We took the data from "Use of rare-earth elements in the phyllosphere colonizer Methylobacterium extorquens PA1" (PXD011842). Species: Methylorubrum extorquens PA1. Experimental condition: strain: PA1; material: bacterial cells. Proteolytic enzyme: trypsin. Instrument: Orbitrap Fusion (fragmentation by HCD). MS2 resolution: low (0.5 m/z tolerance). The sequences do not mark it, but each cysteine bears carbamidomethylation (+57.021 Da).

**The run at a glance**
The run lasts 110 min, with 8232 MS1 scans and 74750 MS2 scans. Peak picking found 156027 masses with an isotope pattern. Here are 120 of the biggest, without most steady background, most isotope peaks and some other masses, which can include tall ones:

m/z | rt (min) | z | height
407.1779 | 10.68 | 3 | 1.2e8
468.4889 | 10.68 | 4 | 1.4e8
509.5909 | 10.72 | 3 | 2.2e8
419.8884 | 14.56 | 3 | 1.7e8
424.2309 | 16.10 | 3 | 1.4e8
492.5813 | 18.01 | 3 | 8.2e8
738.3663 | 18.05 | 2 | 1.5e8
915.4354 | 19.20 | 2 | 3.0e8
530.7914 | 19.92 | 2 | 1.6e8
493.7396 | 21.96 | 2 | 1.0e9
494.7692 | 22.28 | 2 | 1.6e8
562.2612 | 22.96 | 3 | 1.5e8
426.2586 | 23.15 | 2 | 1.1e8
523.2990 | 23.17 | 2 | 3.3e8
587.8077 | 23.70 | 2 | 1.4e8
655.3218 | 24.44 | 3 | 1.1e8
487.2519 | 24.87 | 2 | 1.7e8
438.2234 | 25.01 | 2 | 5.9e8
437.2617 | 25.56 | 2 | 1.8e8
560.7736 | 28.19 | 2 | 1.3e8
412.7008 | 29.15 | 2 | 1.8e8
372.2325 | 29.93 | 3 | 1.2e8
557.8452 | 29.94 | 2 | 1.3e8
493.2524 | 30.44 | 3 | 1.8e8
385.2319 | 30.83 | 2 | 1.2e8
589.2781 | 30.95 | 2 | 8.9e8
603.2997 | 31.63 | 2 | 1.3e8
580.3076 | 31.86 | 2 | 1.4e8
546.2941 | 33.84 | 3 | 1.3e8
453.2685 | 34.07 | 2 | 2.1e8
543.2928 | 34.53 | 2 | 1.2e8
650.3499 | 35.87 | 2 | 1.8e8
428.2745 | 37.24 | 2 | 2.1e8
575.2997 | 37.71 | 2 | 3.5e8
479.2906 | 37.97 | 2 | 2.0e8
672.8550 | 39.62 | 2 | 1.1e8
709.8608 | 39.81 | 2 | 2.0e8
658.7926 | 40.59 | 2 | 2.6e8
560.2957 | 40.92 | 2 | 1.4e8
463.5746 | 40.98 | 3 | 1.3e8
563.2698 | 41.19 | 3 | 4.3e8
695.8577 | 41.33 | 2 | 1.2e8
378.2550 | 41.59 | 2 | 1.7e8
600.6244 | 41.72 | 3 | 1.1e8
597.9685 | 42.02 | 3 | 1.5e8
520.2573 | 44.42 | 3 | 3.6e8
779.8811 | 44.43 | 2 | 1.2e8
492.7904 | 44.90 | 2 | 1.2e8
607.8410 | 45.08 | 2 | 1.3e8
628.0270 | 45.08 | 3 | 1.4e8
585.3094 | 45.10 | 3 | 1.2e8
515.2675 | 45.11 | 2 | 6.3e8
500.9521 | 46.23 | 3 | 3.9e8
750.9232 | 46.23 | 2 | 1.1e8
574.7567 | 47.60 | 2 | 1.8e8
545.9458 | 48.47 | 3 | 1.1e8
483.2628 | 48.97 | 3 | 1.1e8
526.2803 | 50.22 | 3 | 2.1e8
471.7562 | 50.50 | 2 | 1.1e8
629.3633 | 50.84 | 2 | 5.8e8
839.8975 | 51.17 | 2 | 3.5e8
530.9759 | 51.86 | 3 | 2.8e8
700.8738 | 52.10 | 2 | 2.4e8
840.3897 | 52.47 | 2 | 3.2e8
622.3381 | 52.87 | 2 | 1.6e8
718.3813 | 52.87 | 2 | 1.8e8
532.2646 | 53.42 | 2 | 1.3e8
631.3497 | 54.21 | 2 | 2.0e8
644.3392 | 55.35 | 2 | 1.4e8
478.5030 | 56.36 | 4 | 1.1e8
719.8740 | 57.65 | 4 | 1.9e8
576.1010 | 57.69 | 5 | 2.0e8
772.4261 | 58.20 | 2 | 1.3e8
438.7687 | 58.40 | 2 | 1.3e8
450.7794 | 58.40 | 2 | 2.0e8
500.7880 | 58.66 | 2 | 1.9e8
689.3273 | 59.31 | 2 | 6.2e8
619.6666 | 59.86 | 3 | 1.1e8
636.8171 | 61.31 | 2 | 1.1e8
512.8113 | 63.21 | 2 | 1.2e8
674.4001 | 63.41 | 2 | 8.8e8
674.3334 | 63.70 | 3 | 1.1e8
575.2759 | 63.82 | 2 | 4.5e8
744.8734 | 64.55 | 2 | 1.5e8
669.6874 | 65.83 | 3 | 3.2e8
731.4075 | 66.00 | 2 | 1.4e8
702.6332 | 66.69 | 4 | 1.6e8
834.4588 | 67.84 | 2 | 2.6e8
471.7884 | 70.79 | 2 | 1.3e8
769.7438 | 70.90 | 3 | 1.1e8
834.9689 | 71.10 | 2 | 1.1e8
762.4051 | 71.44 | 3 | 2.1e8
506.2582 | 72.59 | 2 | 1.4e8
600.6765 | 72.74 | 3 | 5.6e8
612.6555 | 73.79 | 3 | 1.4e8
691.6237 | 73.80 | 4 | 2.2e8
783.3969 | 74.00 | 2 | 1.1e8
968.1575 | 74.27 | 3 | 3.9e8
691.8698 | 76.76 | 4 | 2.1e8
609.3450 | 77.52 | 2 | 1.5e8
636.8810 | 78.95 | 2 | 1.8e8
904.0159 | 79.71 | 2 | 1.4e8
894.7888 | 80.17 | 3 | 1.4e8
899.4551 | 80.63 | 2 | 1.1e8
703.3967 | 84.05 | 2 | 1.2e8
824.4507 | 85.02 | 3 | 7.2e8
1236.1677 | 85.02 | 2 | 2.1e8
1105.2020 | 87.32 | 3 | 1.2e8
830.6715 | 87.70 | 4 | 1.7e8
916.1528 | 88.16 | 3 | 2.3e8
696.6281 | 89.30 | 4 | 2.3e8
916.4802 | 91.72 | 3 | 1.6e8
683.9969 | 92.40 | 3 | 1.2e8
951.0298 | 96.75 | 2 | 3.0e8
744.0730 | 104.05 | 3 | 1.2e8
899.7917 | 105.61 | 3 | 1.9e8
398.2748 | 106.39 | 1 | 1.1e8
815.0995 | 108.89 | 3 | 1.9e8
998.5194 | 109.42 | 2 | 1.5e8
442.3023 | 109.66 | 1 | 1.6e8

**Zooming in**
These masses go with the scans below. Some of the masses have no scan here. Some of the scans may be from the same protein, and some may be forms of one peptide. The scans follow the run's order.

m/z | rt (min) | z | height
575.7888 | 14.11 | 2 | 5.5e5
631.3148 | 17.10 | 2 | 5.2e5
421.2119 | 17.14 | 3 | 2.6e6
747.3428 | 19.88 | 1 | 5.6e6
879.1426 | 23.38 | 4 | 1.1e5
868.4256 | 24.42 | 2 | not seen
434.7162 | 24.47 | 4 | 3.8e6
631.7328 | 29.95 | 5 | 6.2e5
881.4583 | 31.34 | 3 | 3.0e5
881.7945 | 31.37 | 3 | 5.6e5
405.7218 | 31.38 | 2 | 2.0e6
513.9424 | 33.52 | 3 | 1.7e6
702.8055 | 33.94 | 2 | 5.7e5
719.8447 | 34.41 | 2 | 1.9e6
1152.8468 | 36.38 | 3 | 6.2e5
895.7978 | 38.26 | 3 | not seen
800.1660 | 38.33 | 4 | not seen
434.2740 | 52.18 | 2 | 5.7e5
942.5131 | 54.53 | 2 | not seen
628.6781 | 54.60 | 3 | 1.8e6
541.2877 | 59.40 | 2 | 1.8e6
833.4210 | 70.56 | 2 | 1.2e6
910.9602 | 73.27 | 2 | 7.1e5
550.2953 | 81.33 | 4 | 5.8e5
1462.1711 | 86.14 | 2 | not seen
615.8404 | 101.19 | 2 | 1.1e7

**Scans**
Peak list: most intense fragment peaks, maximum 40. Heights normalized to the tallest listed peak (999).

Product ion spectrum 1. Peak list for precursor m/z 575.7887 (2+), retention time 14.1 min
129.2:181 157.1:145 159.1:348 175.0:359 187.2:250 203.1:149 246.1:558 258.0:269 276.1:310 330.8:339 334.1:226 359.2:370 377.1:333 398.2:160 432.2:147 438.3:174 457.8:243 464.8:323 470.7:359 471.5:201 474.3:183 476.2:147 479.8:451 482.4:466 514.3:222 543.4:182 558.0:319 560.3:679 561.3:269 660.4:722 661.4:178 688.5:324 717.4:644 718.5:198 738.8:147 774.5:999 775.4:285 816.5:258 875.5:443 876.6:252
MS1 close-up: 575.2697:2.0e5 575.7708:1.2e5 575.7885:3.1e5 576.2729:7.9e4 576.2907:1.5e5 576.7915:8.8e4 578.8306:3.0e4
Candidate: SSTTGGPSVTTR (prob. 0.99)
Source protein: Glycosyl hydrolase (Mchl_2488, B7L0V9, Methylorubrum extorquens)
What each peak is:
- b2-H2O or y1-H2O, 157.1
- b2 or y1, 175.0
- b3-H2O, 258.0
- y2 or b3, 276.1
- y6++, 330.8
- b4-H2O or y7++, 359.2
- b4 or y3, 377.1
- y9++, 438.3
- y4, 476.2
- y6, 660.4
- y6 13C, 661.4
- y7, 717.4
- y7 13C, 718.5
- y8, 774.5
- y8 13C, 775.4
- y9, 875.5
- y9 13C, 876.6

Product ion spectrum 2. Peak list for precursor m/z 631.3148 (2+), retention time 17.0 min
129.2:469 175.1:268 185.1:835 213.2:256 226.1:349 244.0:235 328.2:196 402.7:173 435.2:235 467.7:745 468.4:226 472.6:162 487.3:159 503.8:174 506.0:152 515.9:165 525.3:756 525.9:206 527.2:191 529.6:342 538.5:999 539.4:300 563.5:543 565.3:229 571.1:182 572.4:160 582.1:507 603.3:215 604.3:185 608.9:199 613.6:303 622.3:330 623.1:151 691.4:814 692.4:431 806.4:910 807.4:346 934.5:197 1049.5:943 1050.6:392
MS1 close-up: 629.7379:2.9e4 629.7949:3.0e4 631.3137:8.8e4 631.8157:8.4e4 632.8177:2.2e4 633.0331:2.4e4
Candidate: VIDKDGAGAMER (prob. 0.99)
Source protein: Sulfate adenylyltransferase subunit 2 (cysD, A9W4X2, Methylorubrum extorquens)
What each peak is:
- y1, 175.1
- a2, 185.1
- b2, 213.2
- b3, 328.2
- y3, 435.2
- y9++, 467.7
- y10++, 525.3
- y5, 563.5
- y11++, 582.1
- prec-H2O++, 622.3
- y7, 691.4
- y7 13C, 692.4
- y8, 806.4
- y8 13C, 807.4
- y9, 934.5
- y10, 1049.5
- y10 13C, 1050.6

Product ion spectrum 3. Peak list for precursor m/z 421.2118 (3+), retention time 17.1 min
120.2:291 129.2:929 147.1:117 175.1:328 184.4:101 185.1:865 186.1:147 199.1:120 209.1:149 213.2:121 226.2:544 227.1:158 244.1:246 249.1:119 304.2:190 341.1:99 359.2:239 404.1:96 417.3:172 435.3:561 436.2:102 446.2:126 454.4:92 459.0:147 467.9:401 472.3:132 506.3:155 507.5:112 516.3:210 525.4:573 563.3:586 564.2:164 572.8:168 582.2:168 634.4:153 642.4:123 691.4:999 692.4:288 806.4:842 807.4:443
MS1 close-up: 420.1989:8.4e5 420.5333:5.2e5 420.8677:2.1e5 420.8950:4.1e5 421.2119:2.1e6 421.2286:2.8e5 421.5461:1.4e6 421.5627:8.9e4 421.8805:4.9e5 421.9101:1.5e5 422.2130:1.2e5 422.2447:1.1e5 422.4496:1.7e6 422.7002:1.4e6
The same neutral mass as scan 2, at another charge and at about the same time. Recurring here: scan 2's y1, y3, y5, y7, y8, y9++, y10++ and y11++.
Candidate: VIDKDGAGAMER (prob. 0.99)
Source protein: Sulfate adenylyltransferase subunit 2 (cysD, A9W4X2, Methylorubrum extorquens)
What each peak is:
- y1, 175.1
- a2, 185.1
- b2, 213.2
- y2, 304.2
- y8++, 404.1
- y3-H2O, 417.3
- y3, 435.3
- y3 13C, 436.2
- y9-H2O++, 459.0
- y9++, 467.9
- y4, 506.3
- y10-H2O++, 516.3
- y10++, 525.4
- y5, 563.3
- y5 13C, 564.2
- y11-H2O++, 572.8
- y11++, 582.2
- y6, 634.4
- y7, 691.4
- y7 13C, 692.4
- y8, 806.4
- y8 13C, 807.4

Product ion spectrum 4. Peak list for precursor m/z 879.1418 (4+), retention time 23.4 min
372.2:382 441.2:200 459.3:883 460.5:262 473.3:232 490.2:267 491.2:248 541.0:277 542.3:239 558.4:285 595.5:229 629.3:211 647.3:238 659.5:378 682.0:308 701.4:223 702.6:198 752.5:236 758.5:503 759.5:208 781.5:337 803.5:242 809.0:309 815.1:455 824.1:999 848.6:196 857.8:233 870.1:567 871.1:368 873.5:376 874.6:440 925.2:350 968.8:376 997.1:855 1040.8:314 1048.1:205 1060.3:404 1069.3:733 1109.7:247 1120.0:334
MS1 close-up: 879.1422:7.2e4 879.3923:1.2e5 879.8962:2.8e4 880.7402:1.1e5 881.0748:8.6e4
Candidate: not identified

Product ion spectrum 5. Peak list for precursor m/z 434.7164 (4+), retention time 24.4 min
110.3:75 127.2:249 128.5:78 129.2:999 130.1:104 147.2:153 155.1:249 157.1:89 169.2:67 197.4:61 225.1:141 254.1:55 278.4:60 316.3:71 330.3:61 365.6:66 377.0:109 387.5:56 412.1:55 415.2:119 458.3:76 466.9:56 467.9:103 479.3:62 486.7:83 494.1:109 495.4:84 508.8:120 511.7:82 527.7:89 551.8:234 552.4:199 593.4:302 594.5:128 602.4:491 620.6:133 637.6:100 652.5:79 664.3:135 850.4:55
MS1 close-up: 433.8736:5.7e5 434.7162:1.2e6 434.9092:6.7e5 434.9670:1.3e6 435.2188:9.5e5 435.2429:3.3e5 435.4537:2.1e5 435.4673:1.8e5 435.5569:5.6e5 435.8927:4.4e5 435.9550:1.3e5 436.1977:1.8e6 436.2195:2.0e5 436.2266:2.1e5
Candidate: GVGPVSHGSEVHTDVMK (prob. 0.99)
Source protein: Sulfate adenylyltransferase subunit 2 (cysD, A9W4X2, Methylorubrum extorquens)
What each peak is:
- immonium H, 110.3
- a2 or y1-H2O, 129.2
- y1, 147.2
- b2, 157.1
- y2, 278.4
- y3, 377.0
- y7++, 415.2
- b6-H2O, 479.3
- y15+++, 527.7
- y10++, 551.8
- y5, 593.4
- y5 13C, 594.5
- y11++, 620.6

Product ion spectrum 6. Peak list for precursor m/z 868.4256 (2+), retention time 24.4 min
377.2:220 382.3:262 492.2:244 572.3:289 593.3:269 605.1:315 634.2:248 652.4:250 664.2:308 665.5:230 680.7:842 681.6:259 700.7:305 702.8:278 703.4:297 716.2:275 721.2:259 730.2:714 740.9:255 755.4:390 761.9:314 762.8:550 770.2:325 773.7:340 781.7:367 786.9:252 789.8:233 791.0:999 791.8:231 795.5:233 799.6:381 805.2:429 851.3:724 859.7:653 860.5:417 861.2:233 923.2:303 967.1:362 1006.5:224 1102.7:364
Candidate: GVGPVSHGSEVHTDVMK (prob. 0.99)
Source protein: Sulfate adenylyltransferase subunit 2 (cysD, A9W4X2, Methylorubrum extorquens)
What each peak is:
- y3, 377.2
- a5, 382.3
- y4, 492.2
- b12++, 572.3
- y5, 593.3
- b7, 634.2
- y12++, 664.2
- y6, 730.2
- y14++, 761.9
- b16++, 795.5
- prec-H2O++, 859.7
- b11, 1006.5
- y10, 1102.7

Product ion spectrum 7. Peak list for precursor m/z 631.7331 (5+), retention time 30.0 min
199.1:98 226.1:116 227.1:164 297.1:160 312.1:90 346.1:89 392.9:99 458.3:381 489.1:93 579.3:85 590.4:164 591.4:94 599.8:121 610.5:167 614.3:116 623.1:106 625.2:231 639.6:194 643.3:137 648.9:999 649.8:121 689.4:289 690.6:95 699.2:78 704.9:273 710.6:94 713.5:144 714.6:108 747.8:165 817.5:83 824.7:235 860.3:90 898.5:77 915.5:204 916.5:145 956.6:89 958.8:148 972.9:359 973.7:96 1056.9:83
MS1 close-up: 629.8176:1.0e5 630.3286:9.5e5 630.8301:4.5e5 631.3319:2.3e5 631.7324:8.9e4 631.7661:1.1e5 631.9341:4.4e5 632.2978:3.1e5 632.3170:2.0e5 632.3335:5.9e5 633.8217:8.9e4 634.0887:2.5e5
Candidate: VGAERNEAEARPKPAAPGAAPAQPEVTVSQR (prob. 0.90)
Source protein: Histidine kinase (KEC54_05010, A0AAX3WL86, Methylorubrum extorquens)
What each peak is:
- y8++, 458.3
- y4, 489.1
- y5, 590.4
- b19+++, 625.2
- b20+++, 648.9
- y6, 689.4
- y6 13C, 690.6
- b13++ or b22+++, 704.9
- b16++, 824.7
- y8-NH3, 898.5
- y8, 915.5
- y8 13C, 916.5
- b9, 956.6
- b20++, 972.9
- b22++, 1056.9

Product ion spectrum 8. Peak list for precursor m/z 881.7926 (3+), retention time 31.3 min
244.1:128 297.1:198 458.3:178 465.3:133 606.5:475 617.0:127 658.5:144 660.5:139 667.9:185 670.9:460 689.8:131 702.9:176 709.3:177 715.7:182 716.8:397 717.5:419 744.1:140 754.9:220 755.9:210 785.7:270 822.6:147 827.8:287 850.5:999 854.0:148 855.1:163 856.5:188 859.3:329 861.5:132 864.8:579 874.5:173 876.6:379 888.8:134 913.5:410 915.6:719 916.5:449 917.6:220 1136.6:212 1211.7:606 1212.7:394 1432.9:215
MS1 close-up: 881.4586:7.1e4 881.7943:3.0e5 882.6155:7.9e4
Candidate: NEAEARPKPAAPGAAPAQ(deam)PEVTVSQR (prob. 0.35) or N(deam)EAEARPKPAAPGAAPAQPEVTVSQR (prob. 0.20)
Same sequence; the site is what is uncertain.
Source protein: Histidine kinase (KEC54_05010, A0AAX3WL86, Methylorubrum extorquens), if the peptide is right
What each peak is, assuming the first:
- b2, 244.1
- b3-H2O, 297.1
- y8++, 458.3
- b12++, 617.0
- y20+++, 658.5
- b15++, 716.8
- y15++, 754.9
- b18++, 864.8
- y18++, 874.5
- b19++, 913.5
- y8, 915.6
- y8 13C, 916.5

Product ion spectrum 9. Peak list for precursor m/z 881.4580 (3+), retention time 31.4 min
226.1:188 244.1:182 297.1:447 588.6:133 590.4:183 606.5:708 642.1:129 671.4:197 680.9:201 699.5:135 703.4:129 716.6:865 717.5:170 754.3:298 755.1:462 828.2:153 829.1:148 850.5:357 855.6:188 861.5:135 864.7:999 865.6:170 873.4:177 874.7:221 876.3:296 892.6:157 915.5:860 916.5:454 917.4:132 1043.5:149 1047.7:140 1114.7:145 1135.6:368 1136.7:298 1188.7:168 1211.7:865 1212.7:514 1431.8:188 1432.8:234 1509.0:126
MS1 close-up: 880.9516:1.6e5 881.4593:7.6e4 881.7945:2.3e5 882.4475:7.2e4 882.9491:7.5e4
Relative to scan 7, this peptide measures about 512.28 Da lighter. Shared peaks include that scan's y5 and y8. Shifted by that mass, divided by the ion's charge: scan 7's b20++ to 716.6 (b15++ here).
Candidate: NEAEARPKPAAPGAAPAQPEVTVSQR (prob. 0.90)
Source protein: Histidine kinase (KEC54_05010, A0AAX3WL86, Methylorubrum extorquens)
What each peak is:
- b2-H2O, 226.1
- b2, 244.1
- b3-H2O, 297.1
- y5, 590.4
- y11++, 606.5
- y12++, 642.1
- b6, 671.4
- b14++, 680.9
- b15++, 716.6
- y15++, 754.3
- b18-H2O++, 855.6
- b18++, 864.7
- y8, 915.5
- y8 13C, 916.5
- y9, 1043.5
- y10, 1114.7
- b11, 1135.6
- b11 13C, 1136.7
- y11, 1211.7
- y11 13C, 1212.7
- b15, 1431.8

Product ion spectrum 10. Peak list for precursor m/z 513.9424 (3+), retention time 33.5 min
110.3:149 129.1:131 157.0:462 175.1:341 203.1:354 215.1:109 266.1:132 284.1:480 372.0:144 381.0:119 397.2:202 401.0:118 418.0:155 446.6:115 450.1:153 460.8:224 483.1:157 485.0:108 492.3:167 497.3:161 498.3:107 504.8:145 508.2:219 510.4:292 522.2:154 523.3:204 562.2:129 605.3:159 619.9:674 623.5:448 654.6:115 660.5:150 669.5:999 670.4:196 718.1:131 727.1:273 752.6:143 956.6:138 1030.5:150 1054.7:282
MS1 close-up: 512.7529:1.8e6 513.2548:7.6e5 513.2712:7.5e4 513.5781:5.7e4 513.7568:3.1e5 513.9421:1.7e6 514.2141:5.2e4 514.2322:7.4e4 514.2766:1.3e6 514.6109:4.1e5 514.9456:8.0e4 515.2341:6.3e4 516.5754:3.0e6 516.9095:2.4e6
Candidate: SDVDRNTELLLHK (prob. 0.99)
Source protein: Histidine kinase (KEC54_05010, A0AAX3WL86, Methylorubrum extorquens)
What each peak is:
- y1-H2O, 129.1
- a2, 175.1
- b2, 203.1
- y2-H2O, 266.1
- y2, 284.1
- y3, 397.2
- y4-H2O, 492.3
- prec-H2O+++, 508.2
- y4, 510.4
- y9++, 562.2
- y10++, 619.9
- y5, 623.5
- y11-H2O++, 660.5
- y11++, 669.5
- y12-H2O++, 718.1
- y12++, 727.1
- y6, 752.6
- b9, 1030.5

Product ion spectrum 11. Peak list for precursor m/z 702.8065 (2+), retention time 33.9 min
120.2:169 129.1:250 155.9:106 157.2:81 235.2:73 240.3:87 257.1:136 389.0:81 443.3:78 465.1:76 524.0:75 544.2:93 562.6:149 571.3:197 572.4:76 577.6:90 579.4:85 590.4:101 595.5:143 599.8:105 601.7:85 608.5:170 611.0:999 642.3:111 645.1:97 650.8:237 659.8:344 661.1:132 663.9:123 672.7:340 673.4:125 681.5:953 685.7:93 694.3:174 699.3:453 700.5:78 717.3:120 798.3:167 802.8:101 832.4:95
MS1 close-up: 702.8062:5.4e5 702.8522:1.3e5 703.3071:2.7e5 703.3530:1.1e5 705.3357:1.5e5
Candidate: FSDDAAVGAGAGETH (prob. 0.99)
Source protein: MJ0042 family finger-like protein (Mchl_3088, B7KS41, Methylorubrum extorquens)
What each peak is:
- y1, 155.9
- b2, 235.2
- y2, 257.1
- y4, 443.3
- b4, 465.1
- y6, 571.3
- y6 13C, 572.4
- y7, 642.3
- y8, 699.3
- y8 13C, 700.5
- y9, 798.3

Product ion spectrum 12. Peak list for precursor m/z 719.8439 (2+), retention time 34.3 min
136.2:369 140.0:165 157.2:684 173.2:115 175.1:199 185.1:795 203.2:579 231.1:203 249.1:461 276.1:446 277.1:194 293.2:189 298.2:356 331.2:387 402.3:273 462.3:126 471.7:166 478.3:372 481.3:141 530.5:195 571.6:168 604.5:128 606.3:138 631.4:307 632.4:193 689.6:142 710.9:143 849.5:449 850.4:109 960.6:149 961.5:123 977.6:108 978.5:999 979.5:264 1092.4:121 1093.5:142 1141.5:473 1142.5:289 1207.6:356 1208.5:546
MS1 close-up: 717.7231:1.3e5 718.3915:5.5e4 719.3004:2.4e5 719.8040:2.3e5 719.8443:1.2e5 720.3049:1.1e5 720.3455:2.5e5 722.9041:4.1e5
Candidate: AILYEENQSDTR (prob. 0.99)
Source protein: Histidine kinase (KEC54_05010, A0AAX3WL86, Methylorubrum extorquens)
What each peak is:
- immonium Y, 136.2
- a2, 157.2
- y1, 175.1
- b2, 185.1
- y2, 276.1
- b3, 298.2
- y4, 478.3
- y5, 606.3
- prec-H2O++, 710.9
- y7, 849.5
- y7 13C, 850.4
- y8, 978.5
- y8 13C, 979.5
- y9, 1141.5
- y9 13C, 1142.5

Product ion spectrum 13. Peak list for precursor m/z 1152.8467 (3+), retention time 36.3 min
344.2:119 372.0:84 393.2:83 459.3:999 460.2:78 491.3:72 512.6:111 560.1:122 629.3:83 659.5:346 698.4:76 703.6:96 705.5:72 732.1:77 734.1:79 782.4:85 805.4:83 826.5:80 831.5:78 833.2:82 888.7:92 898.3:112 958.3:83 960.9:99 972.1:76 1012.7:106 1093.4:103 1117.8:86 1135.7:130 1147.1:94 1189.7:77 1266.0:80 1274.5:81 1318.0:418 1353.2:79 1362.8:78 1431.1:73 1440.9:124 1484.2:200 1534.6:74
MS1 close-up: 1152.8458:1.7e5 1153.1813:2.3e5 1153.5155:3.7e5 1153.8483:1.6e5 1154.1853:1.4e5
Candidate: SGSGTTSSSASSSSTGSGSTMTTTGDGDCVVTVPSKK (prob. 0.90)
Source protein: Glycosyl hydrolase (Mchl_2488, B7L0V9, Methylorubrum extorquens)
What each peak is:
- y3-H2O, 344.2
- y4, 459.3
- y4 13C, 460.2
- b6, 491.3
- b7-H2O, 560.1
- y6, 659.5
- y14++, 732.1
- b9-H2O, 734.1
- y15++, 782.4
- b10-H2O, 805.4
- b20++, 831.5
- y16++, 833.2
- y17++, 898.3
- y30+++, 960.9
- y22++, 1093.4
- prec-H2O+++, 1147.1
- y11, 1189.7
- y26++, 1274.5
- y27++, 1318.0
- y28++, 1353.2
- y30-H2O++, 1431.1
- y31++, 1484.2
- y32++, 1534.6

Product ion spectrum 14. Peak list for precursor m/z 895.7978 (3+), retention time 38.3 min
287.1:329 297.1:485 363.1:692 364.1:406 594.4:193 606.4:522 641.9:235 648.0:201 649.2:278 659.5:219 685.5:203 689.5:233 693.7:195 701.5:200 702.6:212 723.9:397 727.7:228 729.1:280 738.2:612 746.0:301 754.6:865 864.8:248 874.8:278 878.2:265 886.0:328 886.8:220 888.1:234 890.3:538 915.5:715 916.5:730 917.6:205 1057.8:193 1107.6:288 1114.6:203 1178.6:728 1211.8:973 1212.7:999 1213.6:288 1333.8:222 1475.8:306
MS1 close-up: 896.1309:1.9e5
Candidate: (carb)-NEAEARPKPAAPGAAPAQPEVTVSQR (prob. 0.20) or NEAEARPK(carb)PAAPGAAPAQPEVTVSQR (prob. 0.15)
Same sequence; the site is what is uncertain.
Source protein: Histidine kinase (KEC54_05010, A0AAX3WL86, Methylorubrum extorquens), if the peptide is right
What each peak is, assuming the first:
- b2, 287.1
- y11++, 606.4
- y12++, 641.9
- y6, 689.5
- b14++, 702.6
- b15-H2O++, 729.1
- b15++, 738.2
- y15++, 754.6
- b18++, 886.0
- y8, 915.5
- b10, 1107.6
- y10, 1114.6
- b11, 1178.6
- y11, 1211.8

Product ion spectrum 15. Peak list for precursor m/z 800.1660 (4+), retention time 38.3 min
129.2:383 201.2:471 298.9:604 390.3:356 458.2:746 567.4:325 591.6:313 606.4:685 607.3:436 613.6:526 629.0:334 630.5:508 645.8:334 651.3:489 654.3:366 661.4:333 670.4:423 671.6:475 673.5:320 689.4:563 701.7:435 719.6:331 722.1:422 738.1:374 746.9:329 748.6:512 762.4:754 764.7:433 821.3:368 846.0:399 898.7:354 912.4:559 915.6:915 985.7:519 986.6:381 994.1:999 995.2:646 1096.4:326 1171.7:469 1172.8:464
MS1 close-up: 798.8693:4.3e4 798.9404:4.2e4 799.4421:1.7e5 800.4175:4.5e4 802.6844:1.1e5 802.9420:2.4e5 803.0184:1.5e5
Candidate: (carb)-VGAERNEAEARPKPAAPGAAPAQPEVTVSQR (prob. 0.25)
Source protein: Histidine kinase (KEC54_05010, A0AAX3WL86, Methylorubrum extorquens), if the peptide is right
What each peak is:
- y3, 390.3
- b6, 670.4
- y6, 689.4
- b16++, 846.0
- y8, 915.6
- b20++, 994.1

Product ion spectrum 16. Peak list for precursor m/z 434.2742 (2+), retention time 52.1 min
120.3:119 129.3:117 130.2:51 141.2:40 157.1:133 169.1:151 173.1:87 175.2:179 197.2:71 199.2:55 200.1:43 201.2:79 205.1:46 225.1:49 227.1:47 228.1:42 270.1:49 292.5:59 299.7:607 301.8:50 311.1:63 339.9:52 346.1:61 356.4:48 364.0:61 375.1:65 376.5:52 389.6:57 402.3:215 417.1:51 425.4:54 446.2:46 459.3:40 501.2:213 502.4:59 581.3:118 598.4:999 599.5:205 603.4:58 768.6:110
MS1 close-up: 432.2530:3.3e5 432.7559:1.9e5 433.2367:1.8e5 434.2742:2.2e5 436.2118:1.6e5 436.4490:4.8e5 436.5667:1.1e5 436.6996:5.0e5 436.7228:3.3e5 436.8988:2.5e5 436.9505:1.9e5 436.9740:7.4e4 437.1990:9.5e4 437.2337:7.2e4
Candidate: VGLPVNLR (prob. 0.99)
Source protein: MJ0042 family finger-like protein (Mchl_3088, B7KS41, Methylorubrum extorquens)
What each peak is:
- b2, 157.1
- y1, 175.2
- y5++, 299.7
- y6++, 356.4
- y3, 402.3
- prec-H2O++, 425.4
- y4, 501.2
- y4 13C, 502.4
- y5-NH3, 581.3
- y5, 598.4
- y5 13C, 599.5
- y7, 768.6

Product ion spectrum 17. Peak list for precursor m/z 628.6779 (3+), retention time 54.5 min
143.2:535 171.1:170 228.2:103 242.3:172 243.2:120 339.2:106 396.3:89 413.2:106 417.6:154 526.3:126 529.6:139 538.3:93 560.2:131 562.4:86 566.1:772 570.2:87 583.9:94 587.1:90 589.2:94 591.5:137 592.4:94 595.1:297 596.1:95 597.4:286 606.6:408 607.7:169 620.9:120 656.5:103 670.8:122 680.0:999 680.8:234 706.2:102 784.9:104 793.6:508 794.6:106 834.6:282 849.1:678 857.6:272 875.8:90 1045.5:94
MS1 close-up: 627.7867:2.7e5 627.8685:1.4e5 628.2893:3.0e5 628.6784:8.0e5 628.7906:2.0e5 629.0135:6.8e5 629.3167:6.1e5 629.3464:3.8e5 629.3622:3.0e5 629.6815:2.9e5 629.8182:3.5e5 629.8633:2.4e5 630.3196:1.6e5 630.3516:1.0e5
Candidate: AVQNIGLLQLKDEEASR (prob. 0.99)
Source protein: Histidine kinase (KEC54_05010, A0AAX3WL86, Methylorubrum extorquens)
What each peak is:
- a2, 143.2
- b2, 171.1
- b4, 413.2
- b5, 526.3
- y9++, 538.3
- y10++, 595.1
- y12++, 680.0
- y14++, 793.6
- y15++, 857.6

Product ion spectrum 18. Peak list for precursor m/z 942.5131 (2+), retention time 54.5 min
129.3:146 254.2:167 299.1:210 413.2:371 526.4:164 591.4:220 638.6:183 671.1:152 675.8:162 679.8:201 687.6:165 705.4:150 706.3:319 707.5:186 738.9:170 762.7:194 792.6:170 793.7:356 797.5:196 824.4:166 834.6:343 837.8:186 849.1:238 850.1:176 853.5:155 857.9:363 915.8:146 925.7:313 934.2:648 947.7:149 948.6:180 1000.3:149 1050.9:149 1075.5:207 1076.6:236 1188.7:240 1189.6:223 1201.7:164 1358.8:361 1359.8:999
Same neutral mass as scan 17, in a different charge state and at about the same time. Shared peaks include that scan's b4, b5, y14++ and y15++.
Candidate: AVQNIGLLQLKDEEASR (prob. 0.99)
Source protein: Histidine kinase (KEC54_05010, A0AAX3WL86, Methylorubrum extorquens)
What each peak is:
- b3, 299.1
- b4, 413.2
- b5, 526.4
- y5, 591.4
- y12-H2O++, 671.1
- y6, 706.3
- y6 13C, 707.5
- b8-NH3, 792.6
- y14++, 793.7
- y7, 834.6
- y15++, 857.9
- y8, 947.7
- b10, 1050.9
- y9, 1075.5
- y10, 1188.7
- y10 13C, 1189.6
- y12, 1358.8

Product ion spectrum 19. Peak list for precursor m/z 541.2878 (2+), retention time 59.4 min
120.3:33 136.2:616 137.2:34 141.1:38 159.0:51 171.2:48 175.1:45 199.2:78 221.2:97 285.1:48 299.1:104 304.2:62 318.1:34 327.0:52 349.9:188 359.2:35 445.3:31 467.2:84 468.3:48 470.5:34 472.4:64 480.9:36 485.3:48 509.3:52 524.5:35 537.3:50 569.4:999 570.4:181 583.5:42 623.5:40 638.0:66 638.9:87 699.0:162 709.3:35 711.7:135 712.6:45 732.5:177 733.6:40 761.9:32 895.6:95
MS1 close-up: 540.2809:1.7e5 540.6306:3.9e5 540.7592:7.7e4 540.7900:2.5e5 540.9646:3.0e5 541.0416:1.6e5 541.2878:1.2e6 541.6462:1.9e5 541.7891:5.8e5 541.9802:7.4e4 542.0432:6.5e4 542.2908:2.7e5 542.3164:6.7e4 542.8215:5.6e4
Candidate: ADYYPLLAR (prob. 0.99)
Source protein: Histidine kinase (KEC54_05010, A0AAX3WL86, Methylorubrum extorquens)
What each peak is:
- immonium Y, 136.2
- a2, 159.0
- y1, 175.1
- b3, 349.9
- y3, 359.2
- y4, 472.4
- a4, 485.3
- y5, 569.4
- y5 13C, 570.4
- y6, 732.5
- y6 13C, 733.6
- y7, 895.6

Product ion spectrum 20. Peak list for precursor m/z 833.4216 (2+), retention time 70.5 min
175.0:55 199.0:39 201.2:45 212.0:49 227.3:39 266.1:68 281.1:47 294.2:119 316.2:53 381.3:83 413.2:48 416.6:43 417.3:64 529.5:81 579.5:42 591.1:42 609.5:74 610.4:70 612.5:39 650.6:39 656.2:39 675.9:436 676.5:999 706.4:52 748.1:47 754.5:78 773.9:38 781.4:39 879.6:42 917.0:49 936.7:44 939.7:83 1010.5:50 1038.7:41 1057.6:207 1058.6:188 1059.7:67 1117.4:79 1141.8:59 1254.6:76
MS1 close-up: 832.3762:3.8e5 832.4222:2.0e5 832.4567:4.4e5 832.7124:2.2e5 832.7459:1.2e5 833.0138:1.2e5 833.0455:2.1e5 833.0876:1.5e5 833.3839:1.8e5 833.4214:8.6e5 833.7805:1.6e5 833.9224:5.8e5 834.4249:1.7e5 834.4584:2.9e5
Candidate: SLDPPVPEADIDLER (prob. 0.99)
Source protein: Histidine kinase (KEC54_05010, A0AAX3WL86, Methylorubrum extorquens)
What each peak is:
- y1, 175.0
- b2, 201.2
- b3, 316.2
- b4, 413.2
- y3, 417.3
- y9++, 529.5
- b6, 609.5
- y12++, 675.9
- b7, 706.4
- y9, 1057.6

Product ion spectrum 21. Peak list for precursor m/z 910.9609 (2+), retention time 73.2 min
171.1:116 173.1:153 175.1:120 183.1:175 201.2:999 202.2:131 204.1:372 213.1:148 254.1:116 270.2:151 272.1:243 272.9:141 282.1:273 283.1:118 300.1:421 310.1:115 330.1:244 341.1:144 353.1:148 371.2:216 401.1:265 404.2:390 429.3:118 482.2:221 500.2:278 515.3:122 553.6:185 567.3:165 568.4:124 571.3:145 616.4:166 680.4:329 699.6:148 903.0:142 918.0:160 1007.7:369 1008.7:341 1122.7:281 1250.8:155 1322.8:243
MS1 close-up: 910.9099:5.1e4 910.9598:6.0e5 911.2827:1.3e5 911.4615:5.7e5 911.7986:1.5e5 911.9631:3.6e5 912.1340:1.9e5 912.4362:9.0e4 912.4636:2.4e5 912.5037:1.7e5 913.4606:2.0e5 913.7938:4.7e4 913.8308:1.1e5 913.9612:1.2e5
Candidate: EAVAEAENPVMLYSIGK (prob. 0.99)
Source protein: Sulfate adenylyltransferase subunit 2 (cysD, A9W4X2, Methylorubrum extorquens)
What each peak is:
- a2, 173.1
- b2-H2O, 183.1
- b2, 201.2
- y2, 204.1
- a3, 272.1
- b3-H2O, 282.1
- b3, 300.1
- b4-H2O, 353.1
- b4, 371.2
- y4, 404.2
- b5-H2O, 482.2
- b5, 500.2
- y5, 567.3
- b6, 571.3
- y6, 680.4
- y9, 1007.7
- y11, 1250.8

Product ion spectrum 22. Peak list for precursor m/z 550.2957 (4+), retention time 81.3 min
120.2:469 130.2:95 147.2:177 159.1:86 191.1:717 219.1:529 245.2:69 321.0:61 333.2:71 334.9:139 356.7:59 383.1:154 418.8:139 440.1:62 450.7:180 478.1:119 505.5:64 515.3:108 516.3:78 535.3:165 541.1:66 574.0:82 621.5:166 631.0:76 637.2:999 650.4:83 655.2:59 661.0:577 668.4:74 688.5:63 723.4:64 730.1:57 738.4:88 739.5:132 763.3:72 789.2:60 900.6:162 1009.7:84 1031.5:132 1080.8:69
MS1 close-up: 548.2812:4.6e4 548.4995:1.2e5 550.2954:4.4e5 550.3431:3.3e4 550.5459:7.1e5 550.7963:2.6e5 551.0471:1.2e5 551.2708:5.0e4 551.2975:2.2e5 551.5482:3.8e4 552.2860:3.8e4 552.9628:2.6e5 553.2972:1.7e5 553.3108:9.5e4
Candidate: AFAPGRLPFPLMHIDTTWK (prob. 0.99)
Source protein: Sulfate adenylyltransferase subunit 2 (cysD, A9W4X2, Methylorubrum extorquens)
What each peak is:
- immonium F, 120.2
- y1-NH3, 130.2
- y1, 147.2
- immonium W, 159.1
- a2, 191.1
- b2, 219.1
- y2, 333.2
- y7++, 450.7
- y4, 535.3
- y10++, 621.5
- y16+++, 637.2
- y5, 650.4
- y17+++, 661.0
- y6, 763.3
- y7, 900.6
- y8, 1031.5

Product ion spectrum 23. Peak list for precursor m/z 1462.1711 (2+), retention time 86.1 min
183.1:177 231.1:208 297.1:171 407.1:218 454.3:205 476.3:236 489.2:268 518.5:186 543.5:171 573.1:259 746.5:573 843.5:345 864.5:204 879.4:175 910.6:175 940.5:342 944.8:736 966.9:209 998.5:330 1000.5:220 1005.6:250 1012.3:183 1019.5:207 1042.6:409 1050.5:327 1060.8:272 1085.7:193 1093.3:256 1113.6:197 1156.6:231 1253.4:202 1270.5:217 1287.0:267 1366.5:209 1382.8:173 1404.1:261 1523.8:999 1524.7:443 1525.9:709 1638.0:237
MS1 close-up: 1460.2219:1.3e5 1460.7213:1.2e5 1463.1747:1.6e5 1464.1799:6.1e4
Candidate: TEDDGFQYEAMIPIEAAPAQGAEGGEVK (prob. 0.90)
Source protein: Transcription activator effector binding (Mchl_2946, B7KQM1, Methylorubrum extorquens)
What each peak is:
- b2, 231.1
- y5, 489.2
- b5, 518.5
- y8, 746.5
- y11, 1042.6
- b9, 1085.7
- y12, 1113.6
- b10, 1156.6
- b11-NH3, 1270.5
- y16, 1523.8
- y16 13C, 1524.7

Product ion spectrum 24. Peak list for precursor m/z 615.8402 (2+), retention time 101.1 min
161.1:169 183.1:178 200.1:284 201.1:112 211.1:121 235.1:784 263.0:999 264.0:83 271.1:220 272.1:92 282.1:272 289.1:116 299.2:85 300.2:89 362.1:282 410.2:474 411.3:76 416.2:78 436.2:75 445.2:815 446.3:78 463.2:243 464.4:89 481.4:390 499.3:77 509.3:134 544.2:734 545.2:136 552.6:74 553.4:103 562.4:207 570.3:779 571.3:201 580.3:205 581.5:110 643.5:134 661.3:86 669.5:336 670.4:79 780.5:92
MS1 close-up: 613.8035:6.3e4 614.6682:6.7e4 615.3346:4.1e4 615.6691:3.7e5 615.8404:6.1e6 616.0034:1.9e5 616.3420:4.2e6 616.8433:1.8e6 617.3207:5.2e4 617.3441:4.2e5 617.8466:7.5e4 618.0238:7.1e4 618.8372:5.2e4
Candidate: no peptide assigned

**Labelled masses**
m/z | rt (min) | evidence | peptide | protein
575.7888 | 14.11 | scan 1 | SSTTGGPSVTTR | Glycosyl hydrolase (B7L0V9)
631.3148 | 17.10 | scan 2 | VIDKDGAGAMER | cysD
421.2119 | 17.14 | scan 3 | VIDKDGAGAMER | cysD
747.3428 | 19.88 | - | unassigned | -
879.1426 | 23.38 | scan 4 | unassigned | -
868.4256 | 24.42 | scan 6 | GVGPVSHGSEVHTDVMK | cysD
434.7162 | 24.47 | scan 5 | GVGPVSHGSEVHTDVMK | cysD
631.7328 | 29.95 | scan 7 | VGAERNEAEARPKPAAPGAAPAQPEVTVSQR | Histidine kinase (A0AAX3WL86)
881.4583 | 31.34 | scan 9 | NEAEARPKPAAPGAAPAQPEVTVSQR | Histidine kinase (A0AAX3WL86)
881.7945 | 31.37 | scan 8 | NEAEARPKPAAPGAAPAQ(deam)PEVTVSQR (only a guess) | Histidine kinase (A0AAX3WL86), if the peptide is right
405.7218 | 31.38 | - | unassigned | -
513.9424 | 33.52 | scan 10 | SDVDRNTELLLHK | Histidine kinase (A0AAX3WL86)
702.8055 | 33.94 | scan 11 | FSDDAAVGAGAGETH | MJ0042 family finger-like protein (B7KS41)
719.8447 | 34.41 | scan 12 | AILYEENQSDTR | Histidine kinase (A0AAX3WL86)
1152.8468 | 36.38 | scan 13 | SGSGTTSSSASSSSTGSGSTMTTTGDGDCVVTVPSKK | Glycosyl hydrolase (B7L0V9)
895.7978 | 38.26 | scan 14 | (carb)-NEAEARPKPAAPGAAPAQPEVTVSQR (only a guess) | Histidine kinase (A0AAX3WL86), if the peptide is right
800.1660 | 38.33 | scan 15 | (carb)-VGAERNEAEARPKPAAPGAAPAQPEVTVSQR (only a guess) | Histidine kinase (A0AAX3WL86), if the peptide is right
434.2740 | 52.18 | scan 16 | VGLPVNLR | MJ0042 family finger-like protein (B7KS41)
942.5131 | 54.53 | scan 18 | AVQNIGLLQLKDEEASR | Histidine kinase (A0AAX3WL86)
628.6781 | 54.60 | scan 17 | AVQNIGLLQLKDEEASR | Histidine kinase (A0AAX3WL86)
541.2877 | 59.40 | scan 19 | ADYYPLLAR | Histidine kinase (A0AAX3WL86)
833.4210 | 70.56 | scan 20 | SLDPPVPEADIDLER | Histidine kinase (A0AAX3WL86)
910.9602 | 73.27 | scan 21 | EAVAEAENPVMLYSIGK | cysD
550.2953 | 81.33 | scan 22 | AFAPGRLPFPLMHIDTTWK | cysD
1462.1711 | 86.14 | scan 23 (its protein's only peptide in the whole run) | TEDDGFQYEAMIPIEAAPAQGAEGGEVK | Transcription activator effector binding (B7KQM1) (rests on one peptide)
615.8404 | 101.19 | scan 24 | unassigned | -

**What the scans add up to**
- Scans 1 and 13: 2 peptides of Glycosyl hydrolase (Mchl_2488, B7L0V9, Methylorubrum extorquens). These scans cover residues 77-125 of its 125 residues.
- Scans 2, 3, 5, 6, 21 and 22: 4 peptides of Sulfate adenylyltransferase subunit 2 (cysD, A9W4X2, Methylorubrum extorquens). These scans cover residues 29-45, 57-75, 106-122 and 291-302 of its 309 residues.
- Scans 7, 9, 10, 12, 17, 18, 19 and 20: 7 peptides of Histidine kinase (KEC54_05010, A0AAX3WL86, Methylorubrum extorquens). These scans cover residues 2-10, 40-54, 284-326, 401-417 and 442-454 of its 492 residues. Scans 8, 14 and 15 may belong here too.
- Scans 11 and 16: 2 peptides of MJ0042 family finger-like protein (Mchl_3088, B7KS41, Methylorubrum extorquens). These scans cover residues 139-146 and 237-251 of its 251 residues.